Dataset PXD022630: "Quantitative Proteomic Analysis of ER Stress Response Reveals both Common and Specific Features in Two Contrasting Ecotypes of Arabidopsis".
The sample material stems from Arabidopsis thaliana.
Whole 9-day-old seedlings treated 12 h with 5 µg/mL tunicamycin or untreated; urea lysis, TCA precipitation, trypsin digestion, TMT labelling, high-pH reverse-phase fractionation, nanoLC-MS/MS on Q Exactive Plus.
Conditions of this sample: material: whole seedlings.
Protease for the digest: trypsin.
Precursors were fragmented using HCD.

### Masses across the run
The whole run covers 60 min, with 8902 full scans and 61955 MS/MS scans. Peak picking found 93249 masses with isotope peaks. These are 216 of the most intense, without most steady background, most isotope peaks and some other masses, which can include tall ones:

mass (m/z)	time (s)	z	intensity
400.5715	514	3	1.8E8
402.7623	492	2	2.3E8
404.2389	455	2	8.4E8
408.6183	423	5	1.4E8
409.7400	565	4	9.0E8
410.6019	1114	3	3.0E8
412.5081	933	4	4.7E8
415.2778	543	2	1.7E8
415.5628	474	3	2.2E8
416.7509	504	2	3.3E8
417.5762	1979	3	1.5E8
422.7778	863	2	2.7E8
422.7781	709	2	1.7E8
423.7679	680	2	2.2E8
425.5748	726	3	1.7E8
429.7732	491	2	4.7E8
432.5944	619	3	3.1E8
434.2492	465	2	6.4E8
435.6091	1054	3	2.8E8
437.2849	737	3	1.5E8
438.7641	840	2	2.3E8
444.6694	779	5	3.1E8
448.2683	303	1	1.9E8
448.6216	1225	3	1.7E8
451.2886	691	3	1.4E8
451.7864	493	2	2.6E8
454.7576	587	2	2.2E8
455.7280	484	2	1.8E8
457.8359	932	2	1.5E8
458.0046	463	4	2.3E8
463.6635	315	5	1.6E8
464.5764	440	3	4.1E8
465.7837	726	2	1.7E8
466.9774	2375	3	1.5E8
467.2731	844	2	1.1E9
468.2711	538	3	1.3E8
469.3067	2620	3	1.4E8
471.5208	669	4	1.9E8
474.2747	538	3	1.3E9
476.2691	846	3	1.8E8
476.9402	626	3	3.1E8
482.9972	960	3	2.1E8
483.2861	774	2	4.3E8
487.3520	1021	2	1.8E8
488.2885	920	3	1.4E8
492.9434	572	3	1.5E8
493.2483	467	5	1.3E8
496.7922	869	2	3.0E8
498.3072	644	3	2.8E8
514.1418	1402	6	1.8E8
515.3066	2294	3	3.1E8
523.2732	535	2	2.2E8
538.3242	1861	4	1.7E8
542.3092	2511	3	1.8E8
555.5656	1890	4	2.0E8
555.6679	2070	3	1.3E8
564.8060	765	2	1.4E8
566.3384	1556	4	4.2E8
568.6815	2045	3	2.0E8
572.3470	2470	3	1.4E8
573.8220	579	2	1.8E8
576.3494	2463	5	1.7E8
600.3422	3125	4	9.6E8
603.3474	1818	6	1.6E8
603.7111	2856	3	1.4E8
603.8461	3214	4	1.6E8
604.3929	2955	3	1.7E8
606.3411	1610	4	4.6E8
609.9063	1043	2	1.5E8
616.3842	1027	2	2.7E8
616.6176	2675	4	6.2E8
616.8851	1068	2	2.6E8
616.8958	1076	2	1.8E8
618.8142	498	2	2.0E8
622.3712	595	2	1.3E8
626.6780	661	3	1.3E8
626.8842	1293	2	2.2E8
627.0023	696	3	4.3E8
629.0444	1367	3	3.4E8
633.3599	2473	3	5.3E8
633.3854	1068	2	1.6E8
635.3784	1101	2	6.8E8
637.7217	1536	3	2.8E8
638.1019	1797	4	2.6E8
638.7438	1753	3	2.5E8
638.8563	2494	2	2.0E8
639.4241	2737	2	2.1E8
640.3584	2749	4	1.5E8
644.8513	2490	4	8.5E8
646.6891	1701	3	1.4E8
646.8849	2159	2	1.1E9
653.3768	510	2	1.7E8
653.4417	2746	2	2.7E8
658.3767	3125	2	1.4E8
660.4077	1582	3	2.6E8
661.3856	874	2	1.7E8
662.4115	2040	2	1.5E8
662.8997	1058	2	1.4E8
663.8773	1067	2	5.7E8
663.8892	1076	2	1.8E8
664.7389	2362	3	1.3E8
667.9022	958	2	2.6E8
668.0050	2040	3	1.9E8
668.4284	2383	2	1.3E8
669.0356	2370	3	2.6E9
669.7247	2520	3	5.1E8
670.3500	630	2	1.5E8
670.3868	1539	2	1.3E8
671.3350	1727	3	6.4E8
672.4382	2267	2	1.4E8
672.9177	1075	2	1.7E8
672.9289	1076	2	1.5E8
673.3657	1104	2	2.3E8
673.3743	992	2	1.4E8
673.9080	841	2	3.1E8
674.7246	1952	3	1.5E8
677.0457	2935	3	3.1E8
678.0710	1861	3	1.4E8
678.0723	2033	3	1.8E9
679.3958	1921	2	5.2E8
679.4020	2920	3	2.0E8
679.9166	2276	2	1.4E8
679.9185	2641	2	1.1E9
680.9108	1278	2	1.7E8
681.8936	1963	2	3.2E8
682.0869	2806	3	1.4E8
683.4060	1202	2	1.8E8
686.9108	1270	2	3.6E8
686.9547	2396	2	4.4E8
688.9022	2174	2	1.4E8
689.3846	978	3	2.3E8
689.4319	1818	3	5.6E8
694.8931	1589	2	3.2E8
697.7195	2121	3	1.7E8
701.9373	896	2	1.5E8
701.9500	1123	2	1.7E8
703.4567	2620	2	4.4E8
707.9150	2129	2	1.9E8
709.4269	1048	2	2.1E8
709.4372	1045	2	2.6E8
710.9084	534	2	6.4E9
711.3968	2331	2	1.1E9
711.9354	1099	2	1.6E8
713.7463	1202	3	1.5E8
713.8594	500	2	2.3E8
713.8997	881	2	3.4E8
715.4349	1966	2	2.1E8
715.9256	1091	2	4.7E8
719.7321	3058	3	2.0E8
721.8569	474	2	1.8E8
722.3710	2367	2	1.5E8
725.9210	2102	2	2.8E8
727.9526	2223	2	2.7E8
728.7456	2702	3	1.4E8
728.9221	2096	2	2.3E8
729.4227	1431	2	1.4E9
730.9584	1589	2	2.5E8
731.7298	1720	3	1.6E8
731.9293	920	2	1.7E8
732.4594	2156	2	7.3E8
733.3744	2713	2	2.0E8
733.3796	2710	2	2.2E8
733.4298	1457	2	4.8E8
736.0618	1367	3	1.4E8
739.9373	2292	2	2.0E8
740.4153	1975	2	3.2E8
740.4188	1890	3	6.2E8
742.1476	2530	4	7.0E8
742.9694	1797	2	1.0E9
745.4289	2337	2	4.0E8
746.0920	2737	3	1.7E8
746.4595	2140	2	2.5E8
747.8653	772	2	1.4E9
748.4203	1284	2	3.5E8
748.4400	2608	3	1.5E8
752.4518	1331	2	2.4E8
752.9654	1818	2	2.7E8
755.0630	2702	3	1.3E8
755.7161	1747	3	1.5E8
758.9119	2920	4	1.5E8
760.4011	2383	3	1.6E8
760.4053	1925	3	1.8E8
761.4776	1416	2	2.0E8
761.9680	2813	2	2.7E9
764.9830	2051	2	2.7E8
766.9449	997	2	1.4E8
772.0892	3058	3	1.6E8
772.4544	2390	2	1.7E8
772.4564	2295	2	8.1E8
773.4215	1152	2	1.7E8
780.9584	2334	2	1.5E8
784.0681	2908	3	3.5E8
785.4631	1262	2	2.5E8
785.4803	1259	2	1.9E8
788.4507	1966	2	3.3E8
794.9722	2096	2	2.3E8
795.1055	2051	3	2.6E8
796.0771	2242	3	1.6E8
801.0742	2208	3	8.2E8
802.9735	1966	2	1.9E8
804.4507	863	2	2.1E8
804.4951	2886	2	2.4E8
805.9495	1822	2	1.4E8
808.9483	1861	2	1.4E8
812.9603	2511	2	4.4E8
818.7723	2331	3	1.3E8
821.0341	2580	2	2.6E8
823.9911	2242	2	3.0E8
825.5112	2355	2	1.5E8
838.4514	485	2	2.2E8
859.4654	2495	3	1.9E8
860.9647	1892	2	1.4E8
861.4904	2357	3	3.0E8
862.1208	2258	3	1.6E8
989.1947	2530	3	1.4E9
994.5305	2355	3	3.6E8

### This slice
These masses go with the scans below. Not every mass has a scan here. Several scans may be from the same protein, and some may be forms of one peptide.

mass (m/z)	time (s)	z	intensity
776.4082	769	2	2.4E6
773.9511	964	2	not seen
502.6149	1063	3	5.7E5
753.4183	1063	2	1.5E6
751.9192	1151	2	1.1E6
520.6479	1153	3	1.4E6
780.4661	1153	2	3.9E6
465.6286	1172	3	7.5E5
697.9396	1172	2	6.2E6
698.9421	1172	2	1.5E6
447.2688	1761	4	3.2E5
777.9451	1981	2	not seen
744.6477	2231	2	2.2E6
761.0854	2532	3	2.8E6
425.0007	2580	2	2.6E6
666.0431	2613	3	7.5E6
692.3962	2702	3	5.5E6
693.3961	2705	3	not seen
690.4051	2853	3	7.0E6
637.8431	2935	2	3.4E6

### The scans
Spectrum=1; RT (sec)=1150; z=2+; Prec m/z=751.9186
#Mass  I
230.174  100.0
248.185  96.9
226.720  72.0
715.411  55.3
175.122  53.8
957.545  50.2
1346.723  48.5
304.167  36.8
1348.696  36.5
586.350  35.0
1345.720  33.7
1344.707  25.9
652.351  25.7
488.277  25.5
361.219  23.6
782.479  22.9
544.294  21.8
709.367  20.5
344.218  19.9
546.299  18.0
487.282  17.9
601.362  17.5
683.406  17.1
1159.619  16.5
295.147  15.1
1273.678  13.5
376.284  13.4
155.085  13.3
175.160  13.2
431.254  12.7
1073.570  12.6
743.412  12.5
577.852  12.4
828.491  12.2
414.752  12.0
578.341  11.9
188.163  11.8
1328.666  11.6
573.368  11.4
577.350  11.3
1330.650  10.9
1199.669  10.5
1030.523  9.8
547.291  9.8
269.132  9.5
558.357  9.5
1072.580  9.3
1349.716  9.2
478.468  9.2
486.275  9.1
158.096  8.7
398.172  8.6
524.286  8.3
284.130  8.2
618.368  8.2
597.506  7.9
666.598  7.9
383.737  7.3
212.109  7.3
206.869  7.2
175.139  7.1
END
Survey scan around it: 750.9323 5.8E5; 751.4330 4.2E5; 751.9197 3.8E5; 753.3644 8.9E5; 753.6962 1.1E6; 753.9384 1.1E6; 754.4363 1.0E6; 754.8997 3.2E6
Call: (tmt)-NSGINIEIEER [0.99]
Marked peaks:
230.174 intact tag
715.411 b5+
175.122 y1+
957.545 b7+
304.167 y2+
488.277 b3+
344.218 b1+
546.299 y4+
601.362 b4+
1159.619 y10+
431.254 b2+
743.412 parent-NH3++
828.491 b6+
573.368 a4+
1199.669 b9+
1072.580 y9+
158.096 y1-NH3+

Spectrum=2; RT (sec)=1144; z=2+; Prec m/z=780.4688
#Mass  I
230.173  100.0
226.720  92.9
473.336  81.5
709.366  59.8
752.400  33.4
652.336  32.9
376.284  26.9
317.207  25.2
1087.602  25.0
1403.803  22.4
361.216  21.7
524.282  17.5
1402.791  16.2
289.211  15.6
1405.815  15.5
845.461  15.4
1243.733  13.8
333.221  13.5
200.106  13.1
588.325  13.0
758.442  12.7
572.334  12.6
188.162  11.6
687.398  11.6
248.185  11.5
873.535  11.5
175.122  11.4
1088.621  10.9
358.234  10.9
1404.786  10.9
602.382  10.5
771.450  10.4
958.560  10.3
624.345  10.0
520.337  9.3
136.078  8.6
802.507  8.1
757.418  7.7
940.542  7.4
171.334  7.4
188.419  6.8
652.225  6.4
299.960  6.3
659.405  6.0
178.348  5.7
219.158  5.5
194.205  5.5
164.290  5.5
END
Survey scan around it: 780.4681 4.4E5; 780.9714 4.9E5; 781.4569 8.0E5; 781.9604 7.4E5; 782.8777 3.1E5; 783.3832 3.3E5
Call: (tmt)-SPSSVASLEPK(tmt) [0.99]
Marked peaks:
230.173 intact tag
473.336 y2+
376.284 y1+
317.207 b1+
1087.602 b9+
289.211 a1+
845.461 b7+
1243.733 y10+
588.325 b4+
758.442 b6+
687.398 b5+
873.535 y6+
1088.621 b9+ iso1
602.382 y3+
958.560 b8+
802.507 y5+
940.542 b8-H2O+
659.405 a5+

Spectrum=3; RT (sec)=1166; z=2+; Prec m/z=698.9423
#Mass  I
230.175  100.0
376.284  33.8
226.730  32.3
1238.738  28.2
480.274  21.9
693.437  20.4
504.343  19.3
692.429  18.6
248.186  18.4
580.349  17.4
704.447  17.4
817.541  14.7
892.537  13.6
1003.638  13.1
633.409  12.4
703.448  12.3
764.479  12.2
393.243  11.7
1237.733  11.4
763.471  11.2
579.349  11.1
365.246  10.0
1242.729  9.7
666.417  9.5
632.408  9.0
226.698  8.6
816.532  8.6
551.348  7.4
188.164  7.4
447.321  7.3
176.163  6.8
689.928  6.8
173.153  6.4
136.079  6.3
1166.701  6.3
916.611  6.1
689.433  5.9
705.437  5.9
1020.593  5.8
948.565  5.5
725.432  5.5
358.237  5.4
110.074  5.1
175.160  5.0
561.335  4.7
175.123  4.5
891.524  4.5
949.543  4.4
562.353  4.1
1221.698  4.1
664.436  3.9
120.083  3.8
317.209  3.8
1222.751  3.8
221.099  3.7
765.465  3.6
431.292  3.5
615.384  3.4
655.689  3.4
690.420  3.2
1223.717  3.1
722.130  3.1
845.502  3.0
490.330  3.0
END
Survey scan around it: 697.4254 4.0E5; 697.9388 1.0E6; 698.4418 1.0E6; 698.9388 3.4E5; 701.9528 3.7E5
Call: (tmt)-YSVLAQGAK(tmt) via the M+2 peak [0.99]
Marked peaks:
230.175 intact tag
376.284 y1+
480.274 b2+
693.437 b4+ iso1
504.343 y3+
692.429 b4+
580.349 b3+ iso1
704.447 y5+ iso1
817.541 y6+ iso1
892.537 b6+ iso1
633.409 y4+ iso1
703.448 y5+
764.479 b5+ iso1
393.243 b1+
763.471 b5+
579.349 b3+
365.246 a1+
632.408 y4+
816.532 y6+
551.348 a3+
447.321 y2+
689.928 parent-NH3++ iso1
136.079 imm Y
689.433 parent-NH3++
948.565 b7+
561.335 b3-H2O+
891.524 b6+
664.436 a4+
615.384 y4-NH3+
690.420 parent-NH3++ iso2

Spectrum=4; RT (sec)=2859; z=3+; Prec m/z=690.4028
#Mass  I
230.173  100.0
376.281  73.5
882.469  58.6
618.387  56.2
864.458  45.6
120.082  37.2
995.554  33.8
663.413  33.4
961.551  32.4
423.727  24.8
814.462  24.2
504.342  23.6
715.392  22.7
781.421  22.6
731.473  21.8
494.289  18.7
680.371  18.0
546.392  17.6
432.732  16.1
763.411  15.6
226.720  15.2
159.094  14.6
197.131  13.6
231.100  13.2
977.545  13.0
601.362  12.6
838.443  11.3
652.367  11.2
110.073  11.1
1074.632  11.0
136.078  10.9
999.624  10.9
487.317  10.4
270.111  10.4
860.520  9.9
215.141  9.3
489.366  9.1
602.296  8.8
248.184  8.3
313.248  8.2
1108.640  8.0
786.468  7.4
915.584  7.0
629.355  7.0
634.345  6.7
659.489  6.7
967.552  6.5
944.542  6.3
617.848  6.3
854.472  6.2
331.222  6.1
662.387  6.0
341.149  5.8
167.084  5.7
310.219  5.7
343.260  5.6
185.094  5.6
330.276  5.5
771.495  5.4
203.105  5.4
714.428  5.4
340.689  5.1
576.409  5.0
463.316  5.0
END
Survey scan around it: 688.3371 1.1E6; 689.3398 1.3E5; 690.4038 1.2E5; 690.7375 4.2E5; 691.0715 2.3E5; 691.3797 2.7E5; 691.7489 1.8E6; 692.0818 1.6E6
Call: (tmt)-TYWTTLITEINQK(tmt) [0.99]
Marked peaks:
230.173 intact tag
376.281 y1+
882.469 b5+
618.387 y3+
864.458 b5-H2O+
995.554 b6+
504.342 y2+
781.421 b4+
731.473 y4+
494.289 b2+
680.371 b3+
763.411 b4-H2O+
159.094 imm W
197.131 internal-TL-H2O
231.100 internal-TE
977.545 b6-H2O+
601.362 y3-NH3+
136.078 imm Y
487.317 y2-NH3+
860.520 y5+
215.141 internal-TL
1108.640 b7+
967.552 a6+
944.542 y6-NH3+
854.472 a5+
331.222 b1+
185.094 internal-TT-H2O
203.105 internal-TT

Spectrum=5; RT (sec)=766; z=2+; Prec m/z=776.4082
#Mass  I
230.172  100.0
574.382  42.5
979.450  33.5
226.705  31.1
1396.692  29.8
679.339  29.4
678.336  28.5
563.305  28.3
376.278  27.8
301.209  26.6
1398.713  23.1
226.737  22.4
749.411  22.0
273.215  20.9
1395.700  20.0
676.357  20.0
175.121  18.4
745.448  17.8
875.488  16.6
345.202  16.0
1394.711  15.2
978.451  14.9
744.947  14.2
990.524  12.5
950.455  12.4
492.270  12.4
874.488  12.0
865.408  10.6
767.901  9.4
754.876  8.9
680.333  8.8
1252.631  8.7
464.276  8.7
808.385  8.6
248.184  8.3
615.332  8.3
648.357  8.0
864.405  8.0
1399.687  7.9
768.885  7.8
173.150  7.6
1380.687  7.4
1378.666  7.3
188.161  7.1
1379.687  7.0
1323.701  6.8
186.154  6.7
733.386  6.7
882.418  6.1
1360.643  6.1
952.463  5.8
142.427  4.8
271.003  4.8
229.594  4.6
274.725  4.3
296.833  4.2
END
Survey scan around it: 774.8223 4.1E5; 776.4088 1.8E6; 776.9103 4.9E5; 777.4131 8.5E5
Call: (tmt)-AFDDEGNPTK(tmt) [0.90]
Marked peaks:
230.172 intact tag
574.382 y3+
678.336 b4+
563.305 b3+
376.278 y1+
301.209 b1+
273.215 a1+
745.448 y5+
978.451 b7+
950.455 a7+
874.488 y6+
767.901 parent-NH3++
864.405 b6+

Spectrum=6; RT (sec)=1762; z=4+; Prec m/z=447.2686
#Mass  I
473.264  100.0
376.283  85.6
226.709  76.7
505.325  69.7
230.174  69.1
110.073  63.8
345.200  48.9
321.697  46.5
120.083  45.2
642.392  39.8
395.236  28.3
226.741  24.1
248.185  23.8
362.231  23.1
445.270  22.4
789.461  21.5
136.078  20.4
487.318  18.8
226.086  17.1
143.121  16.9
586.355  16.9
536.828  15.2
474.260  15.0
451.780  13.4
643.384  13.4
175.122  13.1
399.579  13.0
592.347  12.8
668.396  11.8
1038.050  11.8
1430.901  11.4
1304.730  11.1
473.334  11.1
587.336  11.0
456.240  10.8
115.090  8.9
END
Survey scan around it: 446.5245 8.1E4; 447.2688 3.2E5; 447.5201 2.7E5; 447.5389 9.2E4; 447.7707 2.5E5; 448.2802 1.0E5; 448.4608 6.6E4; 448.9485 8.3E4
Call: (tmt)-DQLQGILFHEK(tmt) [0.99]
Marked peaks:
473.264 b2+
376.283 y1+
505.325 y2+
230.174 intact tag
110.073 imm H
345.200 b1+
321.697 y3++
120.083 imm F
642.392 y3+
395.236 y4++
445.270 a2+
789.461 y4+
487.318 y2-H2O+
586.355 b3+
536.828 y7++
474.260 b2+ iso1
451.780 y5++
592.347 y8-NH3++
456.240 b2-NH3+

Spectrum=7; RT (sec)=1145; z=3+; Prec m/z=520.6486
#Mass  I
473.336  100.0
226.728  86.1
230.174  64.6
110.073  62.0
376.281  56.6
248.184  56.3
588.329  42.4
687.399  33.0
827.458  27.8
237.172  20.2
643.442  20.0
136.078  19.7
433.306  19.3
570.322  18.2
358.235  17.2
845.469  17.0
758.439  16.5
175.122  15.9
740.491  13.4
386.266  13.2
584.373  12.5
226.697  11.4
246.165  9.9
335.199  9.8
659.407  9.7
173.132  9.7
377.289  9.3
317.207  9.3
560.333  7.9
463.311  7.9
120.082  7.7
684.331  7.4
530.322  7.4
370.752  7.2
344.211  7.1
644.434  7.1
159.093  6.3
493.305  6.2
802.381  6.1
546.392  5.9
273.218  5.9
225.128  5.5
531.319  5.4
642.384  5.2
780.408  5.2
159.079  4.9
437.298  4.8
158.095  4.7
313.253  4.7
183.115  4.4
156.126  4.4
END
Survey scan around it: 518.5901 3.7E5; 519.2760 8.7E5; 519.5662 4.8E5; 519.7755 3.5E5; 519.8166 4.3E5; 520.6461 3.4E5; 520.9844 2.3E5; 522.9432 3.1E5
Same neutral mass as scan 2, at another charge and at about the same time. The peaks in common include scan 2's b1+, b4+, b5+, b6+, b7+, y1+ and y2+.
Call: (tmt)-SPSSVASLEPK(tmt) [0.99]
Marked peaks:
473.336 y2+
230.174 intact tag
376.281 y1+
588.329 b4+
687.399 b5+
827.458 b7-H2O+
237.172 y2++
570.322 b4-H2O+
358.235 y4++
845.469 b7+
758.439 b6+
386.266 a2+
584.373 y3-H2O+
659.407 a5+
377.289 y1+ iso1
317.207 b1+
560.333 a4+
530.322 y8++
159.079 internal-AS

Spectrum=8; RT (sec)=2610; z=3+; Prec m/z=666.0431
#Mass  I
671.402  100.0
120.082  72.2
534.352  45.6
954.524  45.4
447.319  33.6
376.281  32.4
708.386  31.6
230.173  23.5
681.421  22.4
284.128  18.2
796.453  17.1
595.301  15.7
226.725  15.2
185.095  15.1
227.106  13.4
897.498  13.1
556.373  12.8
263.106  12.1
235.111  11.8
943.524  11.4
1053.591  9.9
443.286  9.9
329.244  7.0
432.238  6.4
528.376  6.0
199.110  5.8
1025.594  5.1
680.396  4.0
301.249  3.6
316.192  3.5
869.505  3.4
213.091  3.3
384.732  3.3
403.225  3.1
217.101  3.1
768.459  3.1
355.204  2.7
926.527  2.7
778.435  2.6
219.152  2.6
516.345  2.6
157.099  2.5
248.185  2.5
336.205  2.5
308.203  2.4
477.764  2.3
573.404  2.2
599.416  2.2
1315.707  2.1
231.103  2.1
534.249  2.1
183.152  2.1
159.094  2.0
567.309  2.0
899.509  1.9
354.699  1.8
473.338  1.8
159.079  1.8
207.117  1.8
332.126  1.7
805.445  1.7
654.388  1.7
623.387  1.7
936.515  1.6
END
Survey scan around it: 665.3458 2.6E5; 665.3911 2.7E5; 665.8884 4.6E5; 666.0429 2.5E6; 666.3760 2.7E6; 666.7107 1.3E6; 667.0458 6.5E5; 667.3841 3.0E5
Call: (tmt)-VNLDPEGVFDFSAK(tmt) [0.99]
Marked peaks:
671.402 b4+
120.082 imm F
534.352 y3+
954.524 b7+
447.319 y2+
376.281 y1+
230.173 intact tag
681.421 y4+
284.128 internal-PEG
796.453 y5+
185.095 internal-DP-CO
227.106 internal-PE
897.498 b6+
556.373 b3+
263.106 internal-FD
235.111 internal-FS
943.524 y6+
1053.591 b8+
443.286 b2+
329.244 b1+
528.376 a3+
199.110 internal-PE-CO
1025.594 a8+
301.249 a1+
869.505 a6+
213.091 internal-DP
217.101 internal-FS-H2O
768.459 b5+
926.527 a7+
778.435 y5-H2O+
516.345 y3-H2O+
157.099 internal-GV
159.079 internal-SA
207.117 internal-FS-CO
936.515 b7-H2O+

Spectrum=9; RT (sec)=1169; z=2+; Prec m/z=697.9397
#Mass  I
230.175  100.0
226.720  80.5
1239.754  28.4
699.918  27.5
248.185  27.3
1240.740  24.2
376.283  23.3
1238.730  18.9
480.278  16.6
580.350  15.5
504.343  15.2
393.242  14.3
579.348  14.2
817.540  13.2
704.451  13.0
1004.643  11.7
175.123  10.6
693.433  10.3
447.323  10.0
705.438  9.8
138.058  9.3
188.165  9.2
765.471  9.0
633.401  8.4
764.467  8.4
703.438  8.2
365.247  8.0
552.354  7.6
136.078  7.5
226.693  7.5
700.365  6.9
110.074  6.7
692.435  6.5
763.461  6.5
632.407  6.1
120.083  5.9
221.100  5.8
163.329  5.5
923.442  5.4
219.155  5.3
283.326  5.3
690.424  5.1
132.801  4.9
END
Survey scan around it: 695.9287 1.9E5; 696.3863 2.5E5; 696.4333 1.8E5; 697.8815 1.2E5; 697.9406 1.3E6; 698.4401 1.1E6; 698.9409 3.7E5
Call: (tmt)-YSVLAQGAK(tmt) [0.99]
Marked peaks:
230.175 intact tag
376.283 y1+
480.278 b2+
504.343 y3+
393.242 b1+
579.348 b3+
447.323 y2+
703.438 y5+
365.247 a1+
136.078 imm Y
692.435 b4+
763.461 b5+
632.407 y4+

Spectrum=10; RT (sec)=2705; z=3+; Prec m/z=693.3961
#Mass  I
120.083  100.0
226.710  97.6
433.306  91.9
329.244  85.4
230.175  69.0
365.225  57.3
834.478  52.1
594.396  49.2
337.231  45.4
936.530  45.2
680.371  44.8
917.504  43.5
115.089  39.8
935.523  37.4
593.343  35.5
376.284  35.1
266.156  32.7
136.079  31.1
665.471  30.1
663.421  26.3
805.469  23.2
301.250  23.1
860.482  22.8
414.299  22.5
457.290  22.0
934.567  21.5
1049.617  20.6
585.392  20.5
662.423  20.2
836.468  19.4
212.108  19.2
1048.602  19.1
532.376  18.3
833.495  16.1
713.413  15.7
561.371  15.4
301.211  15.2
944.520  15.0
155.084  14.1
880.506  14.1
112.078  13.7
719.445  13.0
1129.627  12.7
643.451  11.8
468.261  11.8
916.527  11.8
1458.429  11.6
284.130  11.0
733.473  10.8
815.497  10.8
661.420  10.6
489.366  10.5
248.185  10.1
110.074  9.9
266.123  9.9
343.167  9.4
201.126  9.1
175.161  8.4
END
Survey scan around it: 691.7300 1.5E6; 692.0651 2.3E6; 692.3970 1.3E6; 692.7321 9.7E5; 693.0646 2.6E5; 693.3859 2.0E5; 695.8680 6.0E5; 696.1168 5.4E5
Call: (tmt)-AIFTGDTLFSLSC(cam)GK(tmt) via the M+3 peak [0.99]
Marked peaks:
120.083 imm F
433.306 y2+
230.175 intact tag
834.478 b6+
936.530 b7+ iso1
680.371 y4+
917.504 b7-H2O+
935.523 b7+
593.343 y3+
376.284 y1+
663.421 b4+ iso1
414.299 b2+
1049.617 b8+ iso1
662.423 b4+
1048.602 b8+
561.371 b3+
301.211 b1+
880.506 y6+
719.445 b5+

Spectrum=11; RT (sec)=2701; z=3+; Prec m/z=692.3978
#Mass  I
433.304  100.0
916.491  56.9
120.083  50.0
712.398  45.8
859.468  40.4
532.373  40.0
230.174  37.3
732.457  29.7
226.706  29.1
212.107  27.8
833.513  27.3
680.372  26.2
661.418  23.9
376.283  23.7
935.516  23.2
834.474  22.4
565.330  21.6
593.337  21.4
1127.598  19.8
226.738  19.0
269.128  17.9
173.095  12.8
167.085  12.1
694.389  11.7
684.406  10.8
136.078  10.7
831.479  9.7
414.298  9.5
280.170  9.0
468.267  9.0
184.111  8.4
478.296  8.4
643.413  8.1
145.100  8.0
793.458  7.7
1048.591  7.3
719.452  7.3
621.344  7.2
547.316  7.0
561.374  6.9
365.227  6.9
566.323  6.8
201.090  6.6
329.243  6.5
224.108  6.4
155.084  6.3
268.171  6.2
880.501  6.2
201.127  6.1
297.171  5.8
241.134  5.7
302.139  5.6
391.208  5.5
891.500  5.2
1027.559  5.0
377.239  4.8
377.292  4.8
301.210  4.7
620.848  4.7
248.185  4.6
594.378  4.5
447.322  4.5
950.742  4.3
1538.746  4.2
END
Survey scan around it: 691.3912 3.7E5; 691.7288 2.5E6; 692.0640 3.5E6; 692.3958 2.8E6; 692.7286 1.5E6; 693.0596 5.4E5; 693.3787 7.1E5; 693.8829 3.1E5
Call: (tmt)-AIFTGDTLFSLSC(cam)GK(tmt) [0.99]
Marked peaks:
433.304 y2+
120.083 imm F
230.174 intact tag
680.372 y4+
376.283 y1+
935.516 b7+
834.474 b6+
593.337 y3+
414.298 b2+
793.458 y5+
1048.591 b8+
719.452 b5+
621.344 y9++
561.374 b3+
880.501 y6+
297.171 y3++
1027.559 y7+
377.292 y1+ iso1
301.210 b1+

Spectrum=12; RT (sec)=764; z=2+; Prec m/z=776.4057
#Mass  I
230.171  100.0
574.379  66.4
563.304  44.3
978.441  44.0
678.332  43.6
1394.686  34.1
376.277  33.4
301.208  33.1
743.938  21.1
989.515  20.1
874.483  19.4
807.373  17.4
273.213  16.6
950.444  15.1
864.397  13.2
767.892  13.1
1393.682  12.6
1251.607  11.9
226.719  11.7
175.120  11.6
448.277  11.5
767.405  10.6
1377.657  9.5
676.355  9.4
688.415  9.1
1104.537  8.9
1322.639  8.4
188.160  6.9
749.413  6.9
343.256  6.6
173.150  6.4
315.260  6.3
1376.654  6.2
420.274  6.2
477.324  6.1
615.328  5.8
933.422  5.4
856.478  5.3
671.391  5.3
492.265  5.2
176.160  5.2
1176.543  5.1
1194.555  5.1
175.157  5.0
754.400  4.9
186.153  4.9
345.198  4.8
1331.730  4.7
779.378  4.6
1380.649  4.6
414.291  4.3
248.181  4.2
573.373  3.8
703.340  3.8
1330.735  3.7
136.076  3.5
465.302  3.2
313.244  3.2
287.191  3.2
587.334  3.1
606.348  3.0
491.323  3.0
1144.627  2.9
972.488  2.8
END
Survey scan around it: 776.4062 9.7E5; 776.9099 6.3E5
Same precursor as scan 5 and at about the same time. Shared peaks include that scan's b1+, b3+, b4+, b6+, b7+, y1+, y3+ and y6+.
Call: (tmt)-AFDDEGNPTK(tmt) [0.90]
Marked peaks:
230.171 intact tag
574.379 y3+
563.304 b3+
978.441 b7+
678.332 b4+
376.277 y1+
301.208 b1+
989.515 y7+
874.483 y6+
807.373 b5+
273.213 a1+
950.444 a7+
864.397 b6+
767.892 parent-NH3++
1251.607 y9+
448.277 b2+
767.405 parent-H2O++
688.415 y4+
1104.537 y8+
477.324 y2+
856.478 y6-H2O+
671.391 y4-NH3+
1176.543 b9+
779.378 a5+
972.488 y7-NH3+

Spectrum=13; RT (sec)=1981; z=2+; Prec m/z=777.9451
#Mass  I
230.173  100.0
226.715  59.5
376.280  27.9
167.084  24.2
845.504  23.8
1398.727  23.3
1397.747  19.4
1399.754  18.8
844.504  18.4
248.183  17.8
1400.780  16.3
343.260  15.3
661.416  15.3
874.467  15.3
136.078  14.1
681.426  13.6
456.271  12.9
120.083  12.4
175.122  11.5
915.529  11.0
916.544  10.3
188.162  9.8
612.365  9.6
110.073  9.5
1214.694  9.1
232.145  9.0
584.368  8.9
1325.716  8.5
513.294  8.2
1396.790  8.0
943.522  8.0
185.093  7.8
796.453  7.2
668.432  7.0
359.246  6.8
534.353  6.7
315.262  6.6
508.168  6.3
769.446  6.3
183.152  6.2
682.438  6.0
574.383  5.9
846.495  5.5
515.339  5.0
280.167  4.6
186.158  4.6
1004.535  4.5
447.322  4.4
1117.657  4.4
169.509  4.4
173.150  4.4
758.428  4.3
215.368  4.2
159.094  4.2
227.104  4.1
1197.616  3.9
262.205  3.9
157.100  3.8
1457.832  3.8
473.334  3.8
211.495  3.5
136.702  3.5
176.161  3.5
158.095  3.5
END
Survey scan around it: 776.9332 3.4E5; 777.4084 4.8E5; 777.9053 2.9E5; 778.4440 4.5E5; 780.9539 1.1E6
Against scan 8, this peptide measures about 441.23 Da lighter. The peaks in common include that scan's y1+, y2+, y3+, y4+, y5+ and y6+. Shifted by that mass: scan 8's b6+ to 456.271 (b2+ here), b7+ to 513.294 (b3+ here), b8+ to 612.365 (b4+ here).
Call: (tmt)-PEGVFDFSAK(tmt) [0.99]
Marked peaks:
230.173 intact tag
376.280 y1+
874.467 b6+
681.426 y4+
456.271 b2+
120.083 imm F
612.365 b4+
584.368 a4+
513.294 b3+
943.522 y6+
796.453 y5+
534.353 y3+
682.438 y4+ iso1
447.322 y2+

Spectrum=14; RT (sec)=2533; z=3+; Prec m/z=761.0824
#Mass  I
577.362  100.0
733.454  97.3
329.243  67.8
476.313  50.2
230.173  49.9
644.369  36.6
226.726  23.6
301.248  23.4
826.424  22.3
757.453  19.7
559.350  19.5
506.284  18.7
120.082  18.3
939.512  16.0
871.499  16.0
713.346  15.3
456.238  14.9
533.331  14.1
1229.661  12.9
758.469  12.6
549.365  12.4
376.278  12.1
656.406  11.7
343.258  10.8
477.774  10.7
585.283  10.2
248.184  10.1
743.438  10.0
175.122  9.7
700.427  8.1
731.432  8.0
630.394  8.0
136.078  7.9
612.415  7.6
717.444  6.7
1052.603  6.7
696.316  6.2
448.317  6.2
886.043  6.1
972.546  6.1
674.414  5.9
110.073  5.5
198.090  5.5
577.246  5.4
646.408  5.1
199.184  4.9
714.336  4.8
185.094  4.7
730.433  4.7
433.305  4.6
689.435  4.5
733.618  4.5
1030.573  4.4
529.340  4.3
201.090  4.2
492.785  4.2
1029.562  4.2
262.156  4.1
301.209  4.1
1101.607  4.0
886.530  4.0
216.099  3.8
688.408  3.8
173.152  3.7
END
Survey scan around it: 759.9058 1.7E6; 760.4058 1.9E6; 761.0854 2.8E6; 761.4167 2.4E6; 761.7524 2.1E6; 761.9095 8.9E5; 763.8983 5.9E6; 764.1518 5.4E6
Call: (tmt)-LWDINTGAELLLQEGHSR [0.99]
Marked peaks:
230.173 intact tag
644.369 b3+
826.424 y7+
757.453 b4+
939.512 y8+
871.499 b5+
713.346 y6+
456.238 y4+
1229.661 b9+
758.469 b4+ iso1
343.258 b1+
585.283 y5+
175.122 y1+
1052.603 y9+
696.316 y6-NH3+
972.546 b6+
110.073 imm H
1030.573 b7+ iso1
529.340 b2+
1029.562 b7+
262.156 y2+

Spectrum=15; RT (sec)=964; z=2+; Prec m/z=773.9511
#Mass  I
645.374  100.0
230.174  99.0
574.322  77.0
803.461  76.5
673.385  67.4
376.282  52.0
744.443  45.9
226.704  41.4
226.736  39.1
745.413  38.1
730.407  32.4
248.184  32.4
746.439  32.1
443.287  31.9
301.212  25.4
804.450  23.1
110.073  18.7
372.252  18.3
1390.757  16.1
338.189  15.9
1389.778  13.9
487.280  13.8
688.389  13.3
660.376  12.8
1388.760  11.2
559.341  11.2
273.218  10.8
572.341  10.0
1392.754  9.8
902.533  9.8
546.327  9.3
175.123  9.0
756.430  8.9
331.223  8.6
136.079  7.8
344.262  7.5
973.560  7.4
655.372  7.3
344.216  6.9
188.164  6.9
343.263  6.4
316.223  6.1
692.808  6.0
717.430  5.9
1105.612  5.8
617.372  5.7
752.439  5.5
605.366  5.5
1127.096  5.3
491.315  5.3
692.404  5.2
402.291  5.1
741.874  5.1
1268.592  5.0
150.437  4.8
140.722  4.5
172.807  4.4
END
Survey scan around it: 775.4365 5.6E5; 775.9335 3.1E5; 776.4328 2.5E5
Call: (tmt)-AAAMAVPTNDK(tmt) [0.99]
Marked peaks:
645.374 b5+
230.174 intact tag
574.322 b4+
803.461 y5+
376.282 y1+
744.443 b6+
443.287 b3+
301.212 b1+
372.252 b2+
487.280 y7++
688.389 y4-H2O+
273.218 a1+
902.533 y6+
344.262 a2+
973.560 y7+
617.372 a5+
605.366 y3+
491.315 y2+

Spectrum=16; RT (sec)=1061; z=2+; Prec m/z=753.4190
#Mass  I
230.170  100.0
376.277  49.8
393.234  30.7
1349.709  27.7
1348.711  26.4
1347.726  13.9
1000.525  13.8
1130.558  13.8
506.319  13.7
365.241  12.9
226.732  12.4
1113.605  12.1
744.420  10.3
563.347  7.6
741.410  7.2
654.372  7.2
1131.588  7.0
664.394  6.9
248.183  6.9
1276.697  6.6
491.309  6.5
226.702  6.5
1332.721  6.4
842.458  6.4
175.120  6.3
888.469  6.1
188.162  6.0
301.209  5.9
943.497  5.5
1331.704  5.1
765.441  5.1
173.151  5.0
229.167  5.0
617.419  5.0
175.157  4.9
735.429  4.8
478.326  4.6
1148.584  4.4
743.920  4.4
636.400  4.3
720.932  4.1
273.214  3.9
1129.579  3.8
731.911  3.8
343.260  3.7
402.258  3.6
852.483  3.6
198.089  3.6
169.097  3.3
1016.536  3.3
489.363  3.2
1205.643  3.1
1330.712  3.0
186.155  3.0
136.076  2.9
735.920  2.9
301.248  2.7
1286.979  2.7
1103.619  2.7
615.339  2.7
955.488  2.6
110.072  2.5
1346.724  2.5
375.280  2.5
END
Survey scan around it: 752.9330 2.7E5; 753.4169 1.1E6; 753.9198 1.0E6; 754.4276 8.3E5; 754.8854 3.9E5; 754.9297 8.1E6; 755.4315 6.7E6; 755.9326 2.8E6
Call: (tmt)-YLGTTSYDK(tmt) [0.90]
Marked peaks:
230.170 intact tag
376.277 y1+
393.234 b1+
1000.525 y7+
1130.558 b8+
506.319 b2+
365.241 a1+
1113.605 y8+
744.420 parent-H2O++
563.347 b3+
741.410 y4+
654.372 y3+
664.394 b4+
491.309 y2+
842.458 y5+
943.497 y6+
765.441 b5+
478.326 a2+
636.400 a4+
852.483 b6+
136.076 imm Y

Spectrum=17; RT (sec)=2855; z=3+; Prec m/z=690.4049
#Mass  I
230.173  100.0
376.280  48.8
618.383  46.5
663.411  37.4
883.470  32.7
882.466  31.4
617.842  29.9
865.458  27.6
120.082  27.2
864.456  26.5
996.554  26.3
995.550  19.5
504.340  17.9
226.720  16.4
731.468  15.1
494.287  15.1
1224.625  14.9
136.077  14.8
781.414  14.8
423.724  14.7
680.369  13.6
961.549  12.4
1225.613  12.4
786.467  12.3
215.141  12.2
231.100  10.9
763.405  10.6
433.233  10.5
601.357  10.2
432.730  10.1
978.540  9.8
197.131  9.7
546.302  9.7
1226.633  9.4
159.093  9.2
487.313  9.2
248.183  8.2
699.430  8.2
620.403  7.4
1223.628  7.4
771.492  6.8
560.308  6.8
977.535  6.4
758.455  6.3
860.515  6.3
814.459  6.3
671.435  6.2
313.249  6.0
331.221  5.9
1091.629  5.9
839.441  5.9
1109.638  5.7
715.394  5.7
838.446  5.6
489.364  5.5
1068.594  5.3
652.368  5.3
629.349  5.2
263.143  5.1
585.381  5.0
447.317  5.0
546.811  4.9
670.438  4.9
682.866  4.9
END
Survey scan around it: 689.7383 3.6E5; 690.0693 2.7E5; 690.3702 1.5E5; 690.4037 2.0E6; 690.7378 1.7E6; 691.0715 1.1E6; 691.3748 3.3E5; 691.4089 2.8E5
The same precursor as scan 4 and at about the same time. Shared peaks include scan 4's b4+, b5+, b6+, y1+, y2+, y3+, y4+ and y5+.
Call: (tmt)-TYWTTLITEINQK(tmt) [0.99]
Marked peaks:
230.173 intact tag
376.280 y1+
618.383 y3+
883.470 b5+ iso1
882.466 b5+
865.458 b5-H2O+ iso1
864.456 b5-H2O+
995.550 b6+
504.340 y2+
731.468 y4+
494.287 b2+
136.077 imm Y
781.414 b4+
680.369 b3+
763.405 b4-H2O+
601.357 y3-NH3+
159.093 imm W
487.313 y2-NH3+
977.535 b6-H2O+
860.515 y5+
331.221 b1+
652.368 a3+

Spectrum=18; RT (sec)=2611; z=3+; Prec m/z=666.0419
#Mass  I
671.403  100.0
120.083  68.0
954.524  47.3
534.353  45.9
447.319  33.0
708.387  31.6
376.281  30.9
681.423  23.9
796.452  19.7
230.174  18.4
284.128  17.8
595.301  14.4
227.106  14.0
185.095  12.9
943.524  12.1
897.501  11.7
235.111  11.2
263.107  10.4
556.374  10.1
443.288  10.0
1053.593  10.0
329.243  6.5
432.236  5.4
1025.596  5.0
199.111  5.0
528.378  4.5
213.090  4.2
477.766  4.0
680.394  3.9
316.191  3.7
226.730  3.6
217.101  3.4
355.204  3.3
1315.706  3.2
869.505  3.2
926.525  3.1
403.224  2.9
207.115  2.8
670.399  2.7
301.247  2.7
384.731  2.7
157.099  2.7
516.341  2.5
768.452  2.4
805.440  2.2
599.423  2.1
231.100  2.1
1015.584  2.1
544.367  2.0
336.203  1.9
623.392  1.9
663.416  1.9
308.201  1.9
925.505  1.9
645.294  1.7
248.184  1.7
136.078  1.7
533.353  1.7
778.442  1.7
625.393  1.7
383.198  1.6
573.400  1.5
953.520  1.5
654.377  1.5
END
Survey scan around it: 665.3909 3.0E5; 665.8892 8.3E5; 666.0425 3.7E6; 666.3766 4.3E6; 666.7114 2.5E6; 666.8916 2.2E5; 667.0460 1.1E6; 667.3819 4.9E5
Same precursor as scan 8 and at about the same time. The peaks in common include scan 8's b7+, b8+, y1+, y2+, y3+, y4+, y5+ and y6+.
Call: (tmt)-VNLDPEGVFDFSAK(tmt) [0.99]
Marked peaks:
671.403 b4+
120.083 imm F
954.524 b7+
534.353 y3+
447.319 y2+
376.281 y1+
681.423 y4+
796.452 y5+
230.174 intact tag
284.128 internal-PEG
227.106 internal-PE
185.095 internal-DP-CO
943.524 y6+
897.501 b6+
235.111 internal-FS
263.107 internal-FD
556.374 b3+
443.288 b2+
1053.593 b8+
329.243 b1+
1025.596 a8+
199.111 internal-PE-CO
528.378 a3+
213.090 internal-DP
217.101 internal-FS-H2O
869.505 a6+
926.525 a7+
207.115 internal-FS-CO
301.247 a1+
157.099 internal-GV
516.341 y3-H2O+
768.452 b5+
663.416 y4-H2O+
925.505 y6-H2O+
645.294 internal-PEGVFD
778.442 y5-H2O+
383.198 internal-PEGV
654.377 b4-NH3+

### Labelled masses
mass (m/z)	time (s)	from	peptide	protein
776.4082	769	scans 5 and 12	(tmt)-AFDDEGNPTK(tmt)	EDD1
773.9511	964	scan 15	(tmt)-AAAMAVPTNDK(tmt)	LIS
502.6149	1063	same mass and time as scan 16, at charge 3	(tmt)-YLGTTSYDK(tmt)	LIS
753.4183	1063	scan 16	(tmt)-YLGTTSYDK(tmt)	LIS
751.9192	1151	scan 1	(tmt)-NSGINIEIEER	EDD1
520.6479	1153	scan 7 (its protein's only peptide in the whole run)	(tmt)-SPSSVASLEPK(tmt)	KAKU4 (rests on one peptide)
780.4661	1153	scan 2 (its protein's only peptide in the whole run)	(tmt)-SPSSVASLEPK(tmt)	KAKU4 (rests on one peptide)
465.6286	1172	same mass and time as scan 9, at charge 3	(tmt)-YSVLAQGAK(tmt)	GGR
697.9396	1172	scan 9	(tmt)-YSVLAQGAK(tmt)	GGR
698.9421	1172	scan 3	(tmt)-YSVLAQGAK(tmt) via the M+2 peak	GGR
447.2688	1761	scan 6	(tmt)-DQLQGILFHEK(tmt)	EDD1
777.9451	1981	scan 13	(tmt)-PEGVFDFSAK(tmt)	P23-1
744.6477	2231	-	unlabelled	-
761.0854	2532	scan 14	(tmt)-LWDINTGAELLLQEGHSR	LIS
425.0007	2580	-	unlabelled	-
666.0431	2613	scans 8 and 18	(tmt)-VNLDPEGVFDFSAK(tmt)	P23-1
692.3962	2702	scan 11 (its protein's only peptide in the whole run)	(tmt)-AIFTGDTLFSLSC(cam)GK(tmt)	GLX2-4 (rests on one peptide)
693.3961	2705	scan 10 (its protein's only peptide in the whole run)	(tmt)-AIFTGDTLFSLSC(cam)GK(tmt) via the M+3 peak	GLX2-4 (rests on one peptide)
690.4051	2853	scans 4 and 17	(tmt)-TYWTTLITEINQK(tmt)	GGR
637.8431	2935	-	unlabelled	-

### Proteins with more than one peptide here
- Scans 1, 5, 6 and 12: 3 peptides of Glycine--tRNA ligase, chloroplastic/mitochondrial 2 (EDD1, Q8L785). These scans cover residues 460-469, 590-600 and 724-734 of its 1067 residues.
- Scans 3, 4, 9 and 17: 2 peptides of Heterodimeric geranylgeranyl pyrophosphate synthase small subunit, chloroplastic (GGR, Q39108). These scans cover residues 49-61 and 80-88 of its 326 residues.
- Scans 8, 13 and 18: 2 peptides of Co-chaperone protein p23-1 (P23-1, Q8L7U4). These scans cover residues 30-43 of its 241 residues.
- Scans 14, 15 and 16: 3 peptides of U4/U6 small nuclear ribonucleoprotein PRP4-like protein (LIS, O22212). These scans cover residues 114-124, 353-361 and 365-382 of its 554 residues.